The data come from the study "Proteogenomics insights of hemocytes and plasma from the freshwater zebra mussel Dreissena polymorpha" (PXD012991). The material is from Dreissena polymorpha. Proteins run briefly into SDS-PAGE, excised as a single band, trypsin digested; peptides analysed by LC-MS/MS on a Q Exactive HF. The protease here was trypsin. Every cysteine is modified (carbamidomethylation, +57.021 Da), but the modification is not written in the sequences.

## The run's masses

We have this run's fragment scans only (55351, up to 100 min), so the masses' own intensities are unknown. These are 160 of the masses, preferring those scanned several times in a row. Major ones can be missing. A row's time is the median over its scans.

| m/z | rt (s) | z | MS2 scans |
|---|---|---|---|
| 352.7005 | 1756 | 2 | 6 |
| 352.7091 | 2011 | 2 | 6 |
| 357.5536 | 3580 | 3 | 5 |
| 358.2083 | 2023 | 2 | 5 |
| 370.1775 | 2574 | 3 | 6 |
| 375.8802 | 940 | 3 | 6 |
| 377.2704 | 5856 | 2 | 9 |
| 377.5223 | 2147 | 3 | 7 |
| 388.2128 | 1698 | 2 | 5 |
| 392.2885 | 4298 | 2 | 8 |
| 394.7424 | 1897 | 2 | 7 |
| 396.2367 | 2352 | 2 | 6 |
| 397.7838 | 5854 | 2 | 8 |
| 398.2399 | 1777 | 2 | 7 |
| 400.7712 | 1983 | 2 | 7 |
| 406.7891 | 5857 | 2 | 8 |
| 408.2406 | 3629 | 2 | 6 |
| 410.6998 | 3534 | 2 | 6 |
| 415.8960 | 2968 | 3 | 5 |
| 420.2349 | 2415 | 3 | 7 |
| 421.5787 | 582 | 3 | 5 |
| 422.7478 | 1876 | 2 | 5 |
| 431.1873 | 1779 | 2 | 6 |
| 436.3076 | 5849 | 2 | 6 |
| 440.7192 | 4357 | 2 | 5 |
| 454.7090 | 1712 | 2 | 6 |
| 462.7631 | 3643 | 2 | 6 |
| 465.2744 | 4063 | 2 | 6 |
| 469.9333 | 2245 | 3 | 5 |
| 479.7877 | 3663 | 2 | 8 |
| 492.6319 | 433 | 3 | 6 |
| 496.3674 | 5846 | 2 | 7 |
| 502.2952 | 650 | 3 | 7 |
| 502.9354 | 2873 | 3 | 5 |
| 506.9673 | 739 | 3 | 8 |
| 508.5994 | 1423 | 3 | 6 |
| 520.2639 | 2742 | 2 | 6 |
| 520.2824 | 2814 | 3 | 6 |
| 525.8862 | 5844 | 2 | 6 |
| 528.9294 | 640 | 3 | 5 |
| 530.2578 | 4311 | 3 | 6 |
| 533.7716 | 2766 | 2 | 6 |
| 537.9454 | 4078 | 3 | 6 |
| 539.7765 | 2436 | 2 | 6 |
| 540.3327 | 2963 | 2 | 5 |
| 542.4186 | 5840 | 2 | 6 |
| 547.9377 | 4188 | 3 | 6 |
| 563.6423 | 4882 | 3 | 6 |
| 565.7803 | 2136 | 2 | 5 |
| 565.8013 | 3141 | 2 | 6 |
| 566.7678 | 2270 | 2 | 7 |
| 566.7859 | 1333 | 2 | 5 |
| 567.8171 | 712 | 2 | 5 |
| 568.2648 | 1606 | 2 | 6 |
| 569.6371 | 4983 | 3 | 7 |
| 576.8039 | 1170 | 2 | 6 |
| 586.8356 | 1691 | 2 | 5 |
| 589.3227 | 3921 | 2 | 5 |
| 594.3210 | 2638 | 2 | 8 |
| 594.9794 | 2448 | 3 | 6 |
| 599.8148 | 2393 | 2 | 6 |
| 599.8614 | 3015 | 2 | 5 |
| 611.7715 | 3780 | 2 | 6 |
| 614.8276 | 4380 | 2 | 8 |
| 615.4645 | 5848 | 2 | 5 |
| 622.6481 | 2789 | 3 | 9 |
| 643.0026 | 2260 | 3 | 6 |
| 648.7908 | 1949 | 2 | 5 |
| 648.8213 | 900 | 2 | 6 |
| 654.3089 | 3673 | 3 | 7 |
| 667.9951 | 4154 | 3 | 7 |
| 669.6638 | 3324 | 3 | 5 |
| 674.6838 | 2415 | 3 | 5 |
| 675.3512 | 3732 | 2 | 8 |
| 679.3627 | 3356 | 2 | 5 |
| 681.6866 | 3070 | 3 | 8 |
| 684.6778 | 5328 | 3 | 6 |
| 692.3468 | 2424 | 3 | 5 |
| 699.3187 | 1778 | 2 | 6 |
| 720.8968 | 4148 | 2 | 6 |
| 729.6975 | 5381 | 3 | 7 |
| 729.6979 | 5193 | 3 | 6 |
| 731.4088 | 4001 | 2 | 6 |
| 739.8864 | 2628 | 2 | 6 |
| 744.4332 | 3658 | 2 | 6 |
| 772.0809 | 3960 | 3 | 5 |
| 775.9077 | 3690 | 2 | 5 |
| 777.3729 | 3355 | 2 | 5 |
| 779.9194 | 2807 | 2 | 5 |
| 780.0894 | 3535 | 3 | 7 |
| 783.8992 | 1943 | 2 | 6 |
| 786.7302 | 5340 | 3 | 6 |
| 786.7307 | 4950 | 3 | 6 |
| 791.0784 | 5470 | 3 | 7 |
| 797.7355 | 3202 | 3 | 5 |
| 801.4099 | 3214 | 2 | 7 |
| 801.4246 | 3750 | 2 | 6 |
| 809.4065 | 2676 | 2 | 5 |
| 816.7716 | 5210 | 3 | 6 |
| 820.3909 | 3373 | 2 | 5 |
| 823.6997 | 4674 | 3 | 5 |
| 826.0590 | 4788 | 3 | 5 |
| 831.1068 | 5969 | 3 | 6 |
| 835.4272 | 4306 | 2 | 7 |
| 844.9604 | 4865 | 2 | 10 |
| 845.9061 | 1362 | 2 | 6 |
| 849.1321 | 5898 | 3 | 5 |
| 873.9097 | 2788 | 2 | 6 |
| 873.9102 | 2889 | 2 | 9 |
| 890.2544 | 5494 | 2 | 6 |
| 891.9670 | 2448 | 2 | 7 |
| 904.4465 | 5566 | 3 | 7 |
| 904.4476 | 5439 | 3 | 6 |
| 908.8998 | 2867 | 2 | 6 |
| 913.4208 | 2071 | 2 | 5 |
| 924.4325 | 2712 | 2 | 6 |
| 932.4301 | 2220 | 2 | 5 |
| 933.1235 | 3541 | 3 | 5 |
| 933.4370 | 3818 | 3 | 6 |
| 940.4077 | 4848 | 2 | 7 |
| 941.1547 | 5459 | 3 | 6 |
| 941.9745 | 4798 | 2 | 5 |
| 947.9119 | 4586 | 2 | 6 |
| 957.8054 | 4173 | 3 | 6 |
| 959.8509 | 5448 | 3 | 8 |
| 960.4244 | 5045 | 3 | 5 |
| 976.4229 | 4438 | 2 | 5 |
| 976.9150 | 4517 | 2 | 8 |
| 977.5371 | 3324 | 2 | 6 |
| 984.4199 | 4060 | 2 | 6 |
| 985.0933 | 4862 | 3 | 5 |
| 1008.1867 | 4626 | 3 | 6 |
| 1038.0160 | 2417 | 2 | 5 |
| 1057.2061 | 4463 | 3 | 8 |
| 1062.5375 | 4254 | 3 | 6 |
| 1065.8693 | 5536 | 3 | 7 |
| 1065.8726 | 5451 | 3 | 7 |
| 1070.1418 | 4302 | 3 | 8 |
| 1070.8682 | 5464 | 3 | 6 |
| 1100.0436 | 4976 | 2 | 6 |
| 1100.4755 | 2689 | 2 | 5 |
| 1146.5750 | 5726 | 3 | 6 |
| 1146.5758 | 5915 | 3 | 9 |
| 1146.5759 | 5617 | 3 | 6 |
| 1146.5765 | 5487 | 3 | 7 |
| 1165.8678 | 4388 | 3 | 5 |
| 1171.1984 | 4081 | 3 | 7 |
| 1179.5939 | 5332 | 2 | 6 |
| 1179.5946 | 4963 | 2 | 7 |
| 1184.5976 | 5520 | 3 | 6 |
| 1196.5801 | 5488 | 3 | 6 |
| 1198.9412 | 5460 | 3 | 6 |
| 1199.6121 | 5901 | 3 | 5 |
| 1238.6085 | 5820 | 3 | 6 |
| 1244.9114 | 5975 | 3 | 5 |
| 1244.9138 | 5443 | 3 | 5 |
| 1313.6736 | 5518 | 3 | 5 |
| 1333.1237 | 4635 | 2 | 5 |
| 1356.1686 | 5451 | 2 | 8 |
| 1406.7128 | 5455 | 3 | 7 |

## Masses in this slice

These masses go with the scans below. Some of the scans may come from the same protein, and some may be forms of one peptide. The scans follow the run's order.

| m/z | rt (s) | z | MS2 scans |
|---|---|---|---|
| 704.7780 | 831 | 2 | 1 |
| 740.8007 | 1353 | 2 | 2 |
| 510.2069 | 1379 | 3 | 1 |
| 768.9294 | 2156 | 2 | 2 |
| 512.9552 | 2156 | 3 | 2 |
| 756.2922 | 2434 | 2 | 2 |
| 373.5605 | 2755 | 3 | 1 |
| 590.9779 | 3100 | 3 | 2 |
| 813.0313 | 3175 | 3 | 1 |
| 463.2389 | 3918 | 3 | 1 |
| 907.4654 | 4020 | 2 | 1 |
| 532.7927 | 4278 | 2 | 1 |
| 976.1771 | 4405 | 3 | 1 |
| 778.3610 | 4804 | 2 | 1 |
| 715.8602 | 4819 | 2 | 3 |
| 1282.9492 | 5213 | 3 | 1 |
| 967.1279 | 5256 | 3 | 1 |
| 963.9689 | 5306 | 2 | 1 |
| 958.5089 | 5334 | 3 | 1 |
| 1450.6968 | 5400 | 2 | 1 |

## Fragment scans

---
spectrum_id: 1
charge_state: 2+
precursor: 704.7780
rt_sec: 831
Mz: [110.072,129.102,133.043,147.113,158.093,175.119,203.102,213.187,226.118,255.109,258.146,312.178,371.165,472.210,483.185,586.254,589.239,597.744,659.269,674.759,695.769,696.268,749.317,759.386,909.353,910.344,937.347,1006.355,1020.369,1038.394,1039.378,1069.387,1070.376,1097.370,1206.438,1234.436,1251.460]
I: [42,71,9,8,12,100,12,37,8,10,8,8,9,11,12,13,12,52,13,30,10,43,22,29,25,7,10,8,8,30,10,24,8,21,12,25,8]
Peak labels:
mz,ion
175.119,y1
312.178,y2
472.210,y3
586.254,y4
749.317,y5
909.353,y6
1038.394,y7
597.744,y8++
371.165,b3
937.347,b7
1097.370,b8
1234.436,b9
158.093,y1-NH3
1020.369,y7-H2O
589.239,y8-NH3++
483.185,b4-NH3
1069.387,a8
1206.438,a9
695.769,prec-H2O++
696.268,prec-NH3++
110.072,imm(H)
133.043,imm(C(cam))
Match: (ac)-GDRECYNCHR, very high
Source protein: CCHC-type domain-containing protein (DPMN_000110, A0A9D4RP81)

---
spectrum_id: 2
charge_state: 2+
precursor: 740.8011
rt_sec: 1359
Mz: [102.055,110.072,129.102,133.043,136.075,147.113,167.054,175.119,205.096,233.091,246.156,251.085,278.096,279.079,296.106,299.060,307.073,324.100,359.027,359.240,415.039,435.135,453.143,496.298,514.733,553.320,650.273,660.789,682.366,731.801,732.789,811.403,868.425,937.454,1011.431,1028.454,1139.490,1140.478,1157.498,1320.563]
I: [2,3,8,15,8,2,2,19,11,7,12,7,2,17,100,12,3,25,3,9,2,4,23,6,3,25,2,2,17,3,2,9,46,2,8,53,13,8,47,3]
Peak labels:
mz,ion
175.119,y1
246.156,y2
359.240,y3
496.298,y4
553.320,y5
682.366,y6
811.403,y7
868.425,y8
1028.454,y9
514.733,y9++
1157.498,y10
1320.563,y11
660.789,y11++
324.100,b2
453.143,b3
1011.431,y9-NH3
1139.490,y10-H2O
1140.478,y10-NH3
435.135,b3-H2O
133.043,a1
296.106,a2
731.801,prec-H2O++
102.055,imm(E)
110.072,imm(H)
136.075,imm(Y)
Match: CYECGEEGHLAR, very high
Source protein: CCHC-type domain-containing protein (DPMN_000110, A0A9D4RP81)

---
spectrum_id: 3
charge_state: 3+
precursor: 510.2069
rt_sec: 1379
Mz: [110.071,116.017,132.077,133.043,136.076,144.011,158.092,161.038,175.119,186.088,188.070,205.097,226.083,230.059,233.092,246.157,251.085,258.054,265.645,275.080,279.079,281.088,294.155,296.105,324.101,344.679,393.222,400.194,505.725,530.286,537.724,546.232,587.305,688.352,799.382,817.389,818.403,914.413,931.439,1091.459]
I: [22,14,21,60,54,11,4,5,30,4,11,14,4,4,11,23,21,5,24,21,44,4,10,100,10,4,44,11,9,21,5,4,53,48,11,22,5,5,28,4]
Peak labels:
mz,ion
175.119,y1
246.157,y2
393.222,y3
530.286,y4
265.645,y4++
587.305,y5
294.155,y5++
688.352,y6
344.679,y6++
817.389,y7
931.439,y8
1091.459,y9
546.232,y9++
324.101,b2
158.092,y1-NH3
799.382,y7-H2O
400.194,y7-H2O++
914.413,y8-NH3
537.724,y9-NH3++
133.043,a1
296.105,a2
275.080,NC internal
110.071,imm(H)
136.076,imm(Y)
Match: CYNCNETGHFAR, very high
Source protein: a variant or close relative of CCHC-type domain-containing protein (DPMN_000110, A0A9D4RP81)

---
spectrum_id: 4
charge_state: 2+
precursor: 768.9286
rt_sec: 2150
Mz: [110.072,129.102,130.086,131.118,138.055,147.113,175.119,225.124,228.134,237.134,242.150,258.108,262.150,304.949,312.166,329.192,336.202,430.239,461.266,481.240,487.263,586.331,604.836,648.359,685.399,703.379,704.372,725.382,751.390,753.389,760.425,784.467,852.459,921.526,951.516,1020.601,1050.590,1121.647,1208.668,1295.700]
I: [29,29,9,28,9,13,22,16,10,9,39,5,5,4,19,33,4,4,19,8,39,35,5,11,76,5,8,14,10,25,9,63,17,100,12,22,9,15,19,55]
Peak labels:
mz,ion
175.119,y1
329.192,y3
430.239,y4
487.263,y5
586.331,y6
685.399,y7
784.467,y8
921.526,y9
461.266,y9++
1020.601,y10
1121.647,y11
1295.700,y13
648.359,y13++
242.150,b2
753.389,b7
852.459,b8
951.516,b9
1050.590,b10
1208.668,b12
604.836,b12++
312.166,y3-NH3
703.379,y14-H2O++
225.124,b2-NH3
237.134,VH internal
336.202,VHV internal
110.072,imm(H)
Match: LQSSTVHVVVGTPGR, very high
Source protein: RNA helicase (DPMN_140832, A0A9D4G8B3)

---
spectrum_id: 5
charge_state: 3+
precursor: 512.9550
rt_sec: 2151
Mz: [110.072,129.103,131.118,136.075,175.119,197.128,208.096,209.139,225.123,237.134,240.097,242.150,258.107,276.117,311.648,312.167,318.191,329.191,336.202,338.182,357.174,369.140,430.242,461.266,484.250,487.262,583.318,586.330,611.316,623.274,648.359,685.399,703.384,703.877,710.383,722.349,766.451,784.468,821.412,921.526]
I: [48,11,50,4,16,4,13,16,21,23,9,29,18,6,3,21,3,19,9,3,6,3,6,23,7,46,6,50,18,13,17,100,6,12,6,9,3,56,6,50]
The same neutral mass as scan 4, in a different charge state and at about the same time. The peaks in common include that scan's y4, y5, y6, y7, y8, y9, y9++ and y13++.
Peak labels:
mz,ion
175.119,y1
329.191,y3
430.242,y4
487.262,y5
586.330,y6
685.399,y7
784.468,y8
921.526,y9
461.266,y9++
648.359,y13++
242.150,b2
312.167,y3-NH3
766.451,y8-H2O
703.384,y14-H2O++
703.877,y14-NH3++
225.123,b2-NH3
209.139,VH-CO internal
237.134,VH internal
258.107,SST-H2O internal
276.117,SST internal
336.202,VHV internal
338.182,TVH internal
110.072,imm(H)
Match: LQSSTVHVVVGTPGR, very high
Source protein: RNA helicase (DPMN_140832, A0A9D4G8B3)

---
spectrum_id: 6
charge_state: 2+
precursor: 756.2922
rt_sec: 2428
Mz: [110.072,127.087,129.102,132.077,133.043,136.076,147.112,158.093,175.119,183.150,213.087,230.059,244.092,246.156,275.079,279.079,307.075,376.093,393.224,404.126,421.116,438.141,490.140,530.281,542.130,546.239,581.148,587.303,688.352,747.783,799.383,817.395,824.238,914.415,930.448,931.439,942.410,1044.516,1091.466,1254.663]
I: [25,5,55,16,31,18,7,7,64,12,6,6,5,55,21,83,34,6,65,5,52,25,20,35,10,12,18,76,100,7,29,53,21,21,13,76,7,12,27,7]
Against scan 3, this peptide measures about 17.03 Da lighter. Shared peaks include scan 3's y3, y4, y5, y6, y7, y8, y9 and y9++.
Peak labels:
mz,ion
175.119,y1
246.156,y2
393.224,y3
530.281,y4
587.303,y5
688.352,y6
817.395,y7
931.439,y8
1091.466,y9
546.239,y9++
421.116,b3
581.148,b4
824.238,b6
158.093,y1-NH3
799.383,y7-H2O
914.415,y8-NH3
133.043,a1
747.783,prec-NH3++
244.092,NE internal
275.079,CN internal
404.126,CNE internal
110.072,imm(H)
136.076,imm(Y)
Match: CYN(-nh3)CNETGHFAR, low
Source protein: a variant or close relative of CCHC-type domain-containing protein (DPMN_000110, A0A9D4RP81), if the peptide is right

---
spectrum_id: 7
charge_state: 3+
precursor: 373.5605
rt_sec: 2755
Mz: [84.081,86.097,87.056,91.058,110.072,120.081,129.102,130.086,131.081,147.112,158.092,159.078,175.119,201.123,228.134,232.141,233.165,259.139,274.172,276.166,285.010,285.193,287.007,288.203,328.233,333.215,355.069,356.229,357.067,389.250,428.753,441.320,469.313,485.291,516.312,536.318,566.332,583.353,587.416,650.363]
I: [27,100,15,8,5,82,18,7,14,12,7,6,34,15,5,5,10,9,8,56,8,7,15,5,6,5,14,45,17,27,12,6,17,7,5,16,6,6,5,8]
Peak labels:
mz,ion
175.119,y1
276.166,y2
389.250,y3
536.318,y4
650.363,y5
285.193,b3
356.229,b4
469.313,b5
583.353,b6
158.092,y1-NH3
259.139,y2-NH3
566.332,b6-NH3
328.233,a4
441.320,a5
228.134,IN internal
84.081,imm(K-NH3)
86.097,imm(L/I)
87.056,imm(N)
120.081,imm(F)
Match: KGVAINFITR, very high
Source protein: RNA helicase (DPMN_140832, A0A9D4G8B3)

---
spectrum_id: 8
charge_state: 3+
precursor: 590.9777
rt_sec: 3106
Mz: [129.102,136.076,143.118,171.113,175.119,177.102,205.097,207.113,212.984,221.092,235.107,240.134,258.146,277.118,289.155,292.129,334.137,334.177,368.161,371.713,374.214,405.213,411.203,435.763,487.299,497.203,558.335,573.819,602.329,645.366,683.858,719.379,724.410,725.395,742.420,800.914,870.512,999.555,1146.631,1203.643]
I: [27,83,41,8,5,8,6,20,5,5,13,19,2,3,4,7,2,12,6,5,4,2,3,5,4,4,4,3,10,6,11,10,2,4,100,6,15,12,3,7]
Peak labels:
mz,ion
175.119,y1
374.214,y3
487.299,y4
558.335,y5
645.366,y6
742.420,y7
371.713,y7++
870.512,y8
435.763,y8++
999.555,y9
1146.631,y10
573.819,y10++
1203.643,y11
602.329,y11++
683.858,y12++
719.379,y13++
800.914,y14++
171.113,b2
334.177,b3
405.213,b4
724.410,y7-H2O
725.395,y7-NH3
143.118,a2
177.102,GF-CO internal
205.097,GF internal
207.113,YA-CO internal
221.092,YG internal
235.107,YA internal
240.134,EK-H2O internal
258.146,EK internal
277.118,FE internal
292.129,AYG internal
334.137,GFE internal
368.161,YGF internal
497.203,YGFE internal
136.076,imm(Y)
Match: GIYAYGFEKPSAIQAR, very high
Source protein: RNA helicase (DPMN_140832, A0A9D4G8B3)

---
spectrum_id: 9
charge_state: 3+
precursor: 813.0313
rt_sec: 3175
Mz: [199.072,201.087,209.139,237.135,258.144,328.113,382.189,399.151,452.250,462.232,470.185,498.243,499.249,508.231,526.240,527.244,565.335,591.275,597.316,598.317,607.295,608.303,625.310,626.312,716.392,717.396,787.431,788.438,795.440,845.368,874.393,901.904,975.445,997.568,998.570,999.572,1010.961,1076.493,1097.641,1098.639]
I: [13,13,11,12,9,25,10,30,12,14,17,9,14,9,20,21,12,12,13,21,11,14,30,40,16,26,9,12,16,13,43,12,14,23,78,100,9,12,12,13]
Peak labels:
mz,ion
462.232,y3
591.275,y4
874.393,y7
845.368,y14++
901.904,y15++
975.445,y16++
1010.961,y17++
258.144,y2-H2O
199.072,b2-H2O
328.113,b3-H2O
399.151,b4-H2O
470.185,b5-H2O
Match: ESEAAFIADRDETQPGEEWEK, high
Source protein: Clathrin light chain (DPMN_021210, A0A9D4NMH8)

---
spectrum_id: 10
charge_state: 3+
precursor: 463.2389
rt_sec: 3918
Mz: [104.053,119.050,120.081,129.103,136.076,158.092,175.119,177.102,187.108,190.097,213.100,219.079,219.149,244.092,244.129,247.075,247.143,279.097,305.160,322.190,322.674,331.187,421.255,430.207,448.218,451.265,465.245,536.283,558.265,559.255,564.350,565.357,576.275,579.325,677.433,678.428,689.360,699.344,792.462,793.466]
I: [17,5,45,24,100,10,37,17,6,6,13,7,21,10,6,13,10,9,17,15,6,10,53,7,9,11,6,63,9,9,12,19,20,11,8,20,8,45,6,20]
Peak labels:
mz,ion
175.119,y1
322.190,y2
421.255,y3
536.283,y4
699.344,y5
448.218,b4
576.275,b5
689.360,b6
158.092,y1-NH3
305.160,y2-NH3
430.207,b4-H2O
558.265,b5-H2O
559.255,b5-NH3
177.102,a2
219.149,VF-CO internal
244.092,DQ internal
244.129,KD internal
247.143,VF internal
279.097,YD internal
120.081,imm(F)
136.076,imm(Y)
Match: GFKDQIYDVFR, very high
Source protein: RNA helicase (DPMN_140832, A0A9D4G8B3)
Probable second peptide in the scan: MDILLYR (2+, m/z 462.25): b2 247.075, y3 451.265, y4 564.350, y5 677.433, y6 792.462

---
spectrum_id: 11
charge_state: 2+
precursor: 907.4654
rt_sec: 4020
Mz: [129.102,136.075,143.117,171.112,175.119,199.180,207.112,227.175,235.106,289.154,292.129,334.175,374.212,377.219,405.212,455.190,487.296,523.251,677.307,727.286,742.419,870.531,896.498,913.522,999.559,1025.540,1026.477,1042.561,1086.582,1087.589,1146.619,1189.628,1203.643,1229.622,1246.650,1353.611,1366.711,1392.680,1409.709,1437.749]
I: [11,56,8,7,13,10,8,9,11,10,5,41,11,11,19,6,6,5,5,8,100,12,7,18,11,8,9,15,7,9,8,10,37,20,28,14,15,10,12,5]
Compared with scan 8, the neutral mass is about 43.00 Da heavier. The peaks in common include that scan's b2, b3, b4, y1, y3, y4 and y7. Moved by the same mass: that scan's y8 to 913.522, y9 to 1042.561, y10 to 1189.628, y11 to 1246.650.
Peak labels:
mz,ion
175.119,y1
374.212,y3
487.296,y4
742.419,y7
913.522,y8
1042.561,y9
1189.628,y10
1246.650,y11
1409.709,y12
171.112,b2
334.175,b3
405.212,b4
896.498,y8-NH3
1025.540,y9-NH3
1229.622,y11-NH3
1392.680,y12-NH3
143.117,a2
377.219,a4
207.112,YA-CO internal
235.106,YA internal
292.129,AYG internal
455.190,YAYG internal
136.075,imm(Y)
Match: GIYAYGFEK(carb)PSAIQAR, high
Source protein: RNA helicase (DPMN_140832, A0A9D4G8B3)

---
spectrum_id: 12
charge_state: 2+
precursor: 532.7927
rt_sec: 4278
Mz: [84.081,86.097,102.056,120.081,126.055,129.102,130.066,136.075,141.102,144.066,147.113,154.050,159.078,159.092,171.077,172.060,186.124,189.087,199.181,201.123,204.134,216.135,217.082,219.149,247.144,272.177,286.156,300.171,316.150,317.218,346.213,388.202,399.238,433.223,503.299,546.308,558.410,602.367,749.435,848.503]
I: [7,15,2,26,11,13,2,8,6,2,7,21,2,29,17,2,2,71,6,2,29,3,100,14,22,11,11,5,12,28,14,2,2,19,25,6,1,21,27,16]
Peak labels:
mz,ion
147.113,y1
204.134,y2
317.218,y3
503.299,y4
602.367,y5
749.435,y6
848.503,y7
217.082,b2
316.150,b3
129.102,y1-H2O
186.124,y2-H2O
189.087,a2
219.149,VF-CO internal
247.144,VF internal
272.177,WI-CO internal
286.156,VW internal
300.171,WI internal
346.213,VFV internal
399.238,VWI internal
433.223,FVW internal
546.308,FVWI internal
84.081,imm(K-NH3)
86.097,imm(L/I)
102.056,imm(E)
120.081,imm(F)
159.092,imm(W)
Match: SEVFVWIGK, moderate / TDVFVWIGK, very low
Different peptides fit this precursor.

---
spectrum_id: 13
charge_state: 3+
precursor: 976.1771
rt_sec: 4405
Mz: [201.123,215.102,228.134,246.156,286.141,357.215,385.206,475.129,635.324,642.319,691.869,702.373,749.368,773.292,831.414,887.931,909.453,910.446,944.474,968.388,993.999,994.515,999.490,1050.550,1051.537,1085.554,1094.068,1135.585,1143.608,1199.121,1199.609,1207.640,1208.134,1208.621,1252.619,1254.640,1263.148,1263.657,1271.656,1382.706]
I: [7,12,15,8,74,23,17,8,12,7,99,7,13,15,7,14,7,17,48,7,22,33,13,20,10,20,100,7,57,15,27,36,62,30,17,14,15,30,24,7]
Peak labels:
mz,ion
702.373,y5
831.414,y6
635.324,y10++
1382.706,y11
691.869,y11++
749.368,y12++
887.931,y14++
944.474,y15++
993.999,y16++
1050.550,y17++
1094.068,y18++
1143.608,y19++
1207.640,y20++
1271.656,y21++
286.141,b3
385.206,b4
1252.619,y10-NH3
1085.554,y18-NH3++
1199.121,y20-NH3++
1263.148,y21-NH3++
357.215,a4
201.123,SL internal
215.102,DV internal
228.134,VQ internal
1208.134,y20++ 13C
1263.657,y21-NH3++ 13C
Match: GIDVQQVSLVINYDLPANRENYIHR, very high
Source protein: RNA helicase (DPMN_140832, A0A9D4G8B3)

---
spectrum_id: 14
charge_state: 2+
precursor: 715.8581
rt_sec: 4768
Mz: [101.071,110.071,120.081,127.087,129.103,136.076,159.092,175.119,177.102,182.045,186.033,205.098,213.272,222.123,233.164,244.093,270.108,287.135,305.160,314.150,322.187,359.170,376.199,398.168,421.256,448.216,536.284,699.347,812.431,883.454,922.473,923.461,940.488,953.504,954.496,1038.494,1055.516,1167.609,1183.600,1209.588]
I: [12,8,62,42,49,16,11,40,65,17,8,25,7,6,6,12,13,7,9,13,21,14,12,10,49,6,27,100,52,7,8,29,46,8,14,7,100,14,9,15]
Against scan 10, this peptide measures about 43.01 Da heavier. Shared peaks include that scan's y1, y2, y3, y4 and y5.
Peak labels:
mz,ion
175.119,y1
322.187,y2
421.256,y3
536.284,y4
699.347,y5
812.431,y6
940.488,y7
1055.516,y8
205.098,b2
376.199,b3
448.216,b7++
305.160,y2-NH3
922.473,y7-H2O
923.461,y7-NH3
1038.494,y8-NH3
1209.588,y9-NH3
359.170,b3-NH3
177.102,a2
244.093,DQ internal
287.135,K(carb)D internal
101.071,imm(Q)
120.081,imm(F)
136.076,imm(Y)
Match: GFK(carb)DQIYDVFR, high
Source protein: RNA helicase (DPMN_140832, A0A9D4G8B3)

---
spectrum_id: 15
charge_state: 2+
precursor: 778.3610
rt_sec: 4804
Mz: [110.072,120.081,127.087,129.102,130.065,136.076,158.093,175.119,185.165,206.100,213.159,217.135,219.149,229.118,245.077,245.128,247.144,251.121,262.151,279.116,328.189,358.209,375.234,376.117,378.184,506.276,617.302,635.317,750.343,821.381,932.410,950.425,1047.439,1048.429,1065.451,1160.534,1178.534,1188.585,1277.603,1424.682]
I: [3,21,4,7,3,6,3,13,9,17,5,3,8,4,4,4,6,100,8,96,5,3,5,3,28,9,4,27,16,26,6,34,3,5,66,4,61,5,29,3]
Peak labels:
mz,ion
175.119,y1
262.151,y2
375.234,y3
506.276,y4
635.317,y5
750.343,y6
821.381,y7
950.425,y8
1065.451,y9
1178.534,y10
1277.603,y11
1424.682,y12
279.116,b2
378.184,b3
158.093,y1-NH3
245.128,y2-NH3
358.209,y3-NH3
617.302,y5-H2O
932.410,y8-H2O
1047.439,y9-H2O
1048.429,y9-NH3
1160.534,y10-H2O
251.121,a2
185.165,VL-CO internal
213.159,VL internal
219.149,FV-CO internal
229.118,LD internal
245.077,DE internal
247.144,FV internal
328.189,VLD internal
376.117,DEM internal
120.081,imm(F)
Match: MFVLDEADEMLSR, very high
Source protein: RNA helicase (DPMN_140832, A0A9D4G8B3)

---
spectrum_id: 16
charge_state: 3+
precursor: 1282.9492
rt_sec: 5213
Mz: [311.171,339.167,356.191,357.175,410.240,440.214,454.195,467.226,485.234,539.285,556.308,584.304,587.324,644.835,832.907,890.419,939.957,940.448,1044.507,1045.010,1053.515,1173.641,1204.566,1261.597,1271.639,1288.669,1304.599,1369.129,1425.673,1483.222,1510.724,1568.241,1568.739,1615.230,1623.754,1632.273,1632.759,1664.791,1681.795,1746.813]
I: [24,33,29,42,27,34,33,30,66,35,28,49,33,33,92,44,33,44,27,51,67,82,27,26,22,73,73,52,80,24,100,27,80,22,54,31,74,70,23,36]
Peak labels:
mz,ion
1173.641,y9
587.324,y9++
1288.669,y10
644.835,y10++
1664.791,y13
832.907,y13++
890.419,y14++
939.957,y15++
1053.515,y17++
1304.599,y21++
1369.129,y22++
1425.673,y23++
1510.724,y25++
1568.241,y26++
1632.273,y27++
1681.795,y28++
356.191,b4
485.234,b5
584.304,b6
1271.639,y10-NH3
1044.507,y17-H2O++
1045.010,y17-NH3++
1623.754,y27-NH3++
339.167,b4-NH3
467.226,b5-H2O
556.308,a6
357.175,QEV internal
1568.739,y26++ 13C
Match: GGIQEVQDGIIESNWDQVVDNFDDMNLREELLR, high
Source protein: RNA helicase (DPMN_140832, A0A9D4G8B3)

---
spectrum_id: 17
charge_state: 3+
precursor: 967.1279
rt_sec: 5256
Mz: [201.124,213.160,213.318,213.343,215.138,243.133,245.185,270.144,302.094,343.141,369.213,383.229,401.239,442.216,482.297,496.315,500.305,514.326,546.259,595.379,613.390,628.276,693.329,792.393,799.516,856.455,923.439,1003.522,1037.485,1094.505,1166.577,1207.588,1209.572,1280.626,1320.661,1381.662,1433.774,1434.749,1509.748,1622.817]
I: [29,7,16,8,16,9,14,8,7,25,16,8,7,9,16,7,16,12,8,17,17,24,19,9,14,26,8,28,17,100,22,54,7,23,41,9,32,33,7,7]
Peak labels:
mz,ion
245.185,y2
215.138,b2
856.455,b7
1003.522,b8
1166.577,b9
1280.626,b10
1381.662,b11
1509.748,b12
1622.817,b13
343.141,PMN internal
628.276,PMNVAD internal
Match: TLRDIEQFYNTQIEEM(ox)PMNVADLI, low / TLRDIEQFYNTQIEEMPM(ox)NVADLI, very low
The peaks do not settle the modification site.
Source protein: RNA helicase (DPMN_140832, A0A9D4G8B3)
Probable second peptide in the scan: VISSILLLGNMVFQQDR (2+, m/z 967.03): b2 213.160, b5 500.305, y4 546.259, b6 613.390, y5 693.329, y6 792.393, y7 923.439, y8 1037.485, y9 1094.505, y10 1207.588

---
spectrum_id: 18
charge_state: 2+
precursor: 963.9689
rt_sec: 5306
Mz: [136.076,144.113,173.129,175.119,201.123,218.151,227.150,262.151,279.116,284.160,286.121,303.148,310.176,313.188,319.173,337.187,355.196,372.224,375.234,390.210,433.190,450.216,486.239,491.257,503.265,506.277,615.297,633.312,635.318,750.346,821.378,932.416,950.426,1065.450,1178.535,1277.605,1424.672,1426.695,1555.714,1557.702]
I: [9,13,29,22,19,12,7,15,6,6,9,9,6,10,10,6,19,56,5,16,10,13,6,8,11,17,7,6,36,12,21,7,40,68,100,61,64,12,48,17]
Compared with scan 15, the neutral mass is about 371.22 Da heavier. Shared peaks include scan 15's y5, y6, y7, y8, y9, y10, y11 and y12.
Peak labels:
mz,ion
175.119,y1
262.151,y2
375.234,y3
506.277,y4
635.318,y5
750.346,y6
821.378,y7
950.426,y8
1065.450,y9
1178.535,y10
1277.605,y11
1424.672,y12
1555.714,y13
201.123,b2
372.224,b3
503.265,b4
932.416,y8-H2O
355.196,b3-NH3
486.239,b4-NH3
633.312,b5-NH3
173.129,a2
279.116,MF internal
303.148,K(carb)M internal
450.216,K(carb)MF internal
Match: SIK(carb)MFVLDEADEMLSR, high
Source protein: RNA helicase (DPMN_140832, A0A9D4G8B3)

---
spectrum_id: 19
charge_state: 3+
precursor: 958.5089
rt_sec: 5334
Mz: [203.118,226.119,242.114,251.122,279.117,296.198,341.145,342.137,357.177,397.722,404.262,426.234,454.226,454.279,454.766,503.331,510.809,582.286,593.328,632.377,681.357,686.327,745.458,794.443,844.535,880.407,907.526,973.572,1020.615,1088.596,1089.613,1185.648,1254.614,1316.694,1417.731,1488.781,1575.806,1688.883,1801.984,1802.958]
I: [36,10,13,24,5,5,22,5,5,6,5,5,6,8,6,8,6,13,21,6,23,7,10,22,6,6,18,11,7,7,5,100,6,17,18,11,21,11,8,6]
Peak labels:
mz,ion
404.262,y3
503.331,y4
632.377,y5
745.458,y6
844.535,y7
973.572,y8
1088.596,y9
593.328,y10++
1316.694,y11
1417.731,y12
1488.781,y13
1575.806,y14
1801.984,y16
279.117,b2
1185.648,b10
1688.883,b15
251.122,a2
226.119,PQ internal
341.145,PQD internal
357.177,QDI internal
582.286,PQDIQ internal
681.357,PQDIQV internal
Match: FMPQDIQVILLSATMPDEVLEVTKR, very high
Source protein: RNA helicase (DPMN_140832, A0A9D4G8B3)

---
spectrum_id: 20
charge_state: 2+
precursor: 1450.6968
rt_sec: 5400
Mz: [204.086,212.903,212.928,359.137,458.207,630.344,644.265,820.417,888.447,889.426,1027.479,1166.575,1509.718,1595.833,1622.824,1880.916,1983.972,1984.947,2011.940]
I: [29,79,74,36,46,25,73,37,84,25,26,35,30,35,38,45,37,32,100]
Peak labels:
mz,ion
888.447,y8
1166.575,b9
1509.718,b12
1622.824,b13
1880.916,b15
2011.940,b16
359.137,PM(ox)N internal
458.207,PM(ox)NV internal
644.265,PM(ox)NVAD internal
Match: TLRDIEQFYNTQIEEMPM(ox)NVADLI via the M+1 peak, low
Source protein: RNA helicase (DPMN_140832, A0A9D4G8B3), if the peptide is right

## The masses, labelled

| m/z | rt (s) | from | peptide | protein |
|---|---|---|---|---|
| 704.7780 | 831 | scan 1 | (ac)-GDRECYNCHR | CCHC-type domain-containing protein (A0A9D4RP81) |
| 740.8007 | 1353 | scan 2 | CYECGEEGHLAR | CCHC-type domain-containing protein (A0A9D4RP81) |
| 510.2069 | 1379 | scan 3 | CYNCNETGHFAR | a variant or close relative of CCHC-type domain-containing protein (A0A9D4RP81) |
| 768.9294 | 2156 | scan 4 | LQSSTVHVVVGTPGR | RNA helicase (A0A9D4G8B3) |
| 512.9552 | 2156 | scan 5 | LQSSTVHVVVGTPGR | RNA helicase (A0A9D4G8B3) |
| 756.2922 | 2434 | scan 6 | CYN(-nh3)CNETGHFAR (uncertain) | a variant or close relative of CCHC-type domain-containing protein (A0A9D4RP81), if the peptide is right |
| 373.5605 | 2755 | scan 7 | KGVAINFITR | RNA helicase (A0A9D4G8B3) |
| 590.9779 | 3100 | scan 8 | GIYAYGFEKPSAIQAR | RNA helicase (A0A9D4G8B3) |
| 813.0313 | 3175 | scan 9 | ESEAAFIADRDETQPGEEWEK | Clathrin light chain (A0A9D4NMH8) |
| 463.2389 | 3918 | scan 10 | GFKDQIYDVFR | RNA helicase (A0A9D4G8B3) |
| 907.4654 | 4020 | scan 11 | GIYAYGFEK(carb)PSAIQAR | RNA helicase (A0A9D4G8B3) |
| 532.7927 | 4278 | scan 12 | SEVFVWIGK (uncertain) | - |
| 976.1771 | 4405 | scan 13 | GIDVQQVSLVINYDLPANRENYIHR | RNA helicase (A0A9D4G8B3) |
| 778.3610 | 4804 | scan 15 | MFVLDEADEMLSR | RNA helicase (A0A9D4G8B3) |
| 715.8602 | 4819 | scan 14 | GFK(carb)DQIYDVFR | RNA helicase (A0A9D4G8B3) |
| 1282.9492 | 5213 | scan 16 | GGIQEVQDGIIESNWDQVVDNFDDMNLREELLR | RNA helicase (A0A9D4G8B3) |
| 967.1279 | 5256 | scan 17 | TLRDIEQFYNTQIEEM(ox)PMNVADLI (site uncertain) | RNA helicase (A0A9D4G8B3) |
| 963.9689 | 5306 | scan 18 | SIK(carb)MFVLDEADEMLSR | RNA helicase (A0A9D4G8B3) |
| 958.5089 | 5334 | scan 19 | FMPQDIQVILLSATMPDEVLEVTKR | RNA helicase (A0A9D4G8B3) |
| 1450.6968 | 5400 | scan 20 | TLRDIEQFYNTQIEEMPM(ox)NVADLI via the M+1 peak (uncertain) | RNA helicase (A0A9D4G8B3), if the peptide is right |

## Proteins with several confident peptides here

- Scans 1, 2 and 3: 3 peptides of CCHC-type domain-containing protein (DPMN_000110, A0A9D4RP81) or of its close relatives. Scan 6 may belong here too.
- Scans 4, 5, 7, 8, 10, 11, 13, 14, 15, 16, 17, 18 and 19: 10 peptides of RNA helicase (DPMN_140832, A0A9D4G8B3). These scans cover residues 16-64, 150-164, 178-229, 338-362, 372-381 and 386-409 of its 409 residues. Scan 20 may belong here too.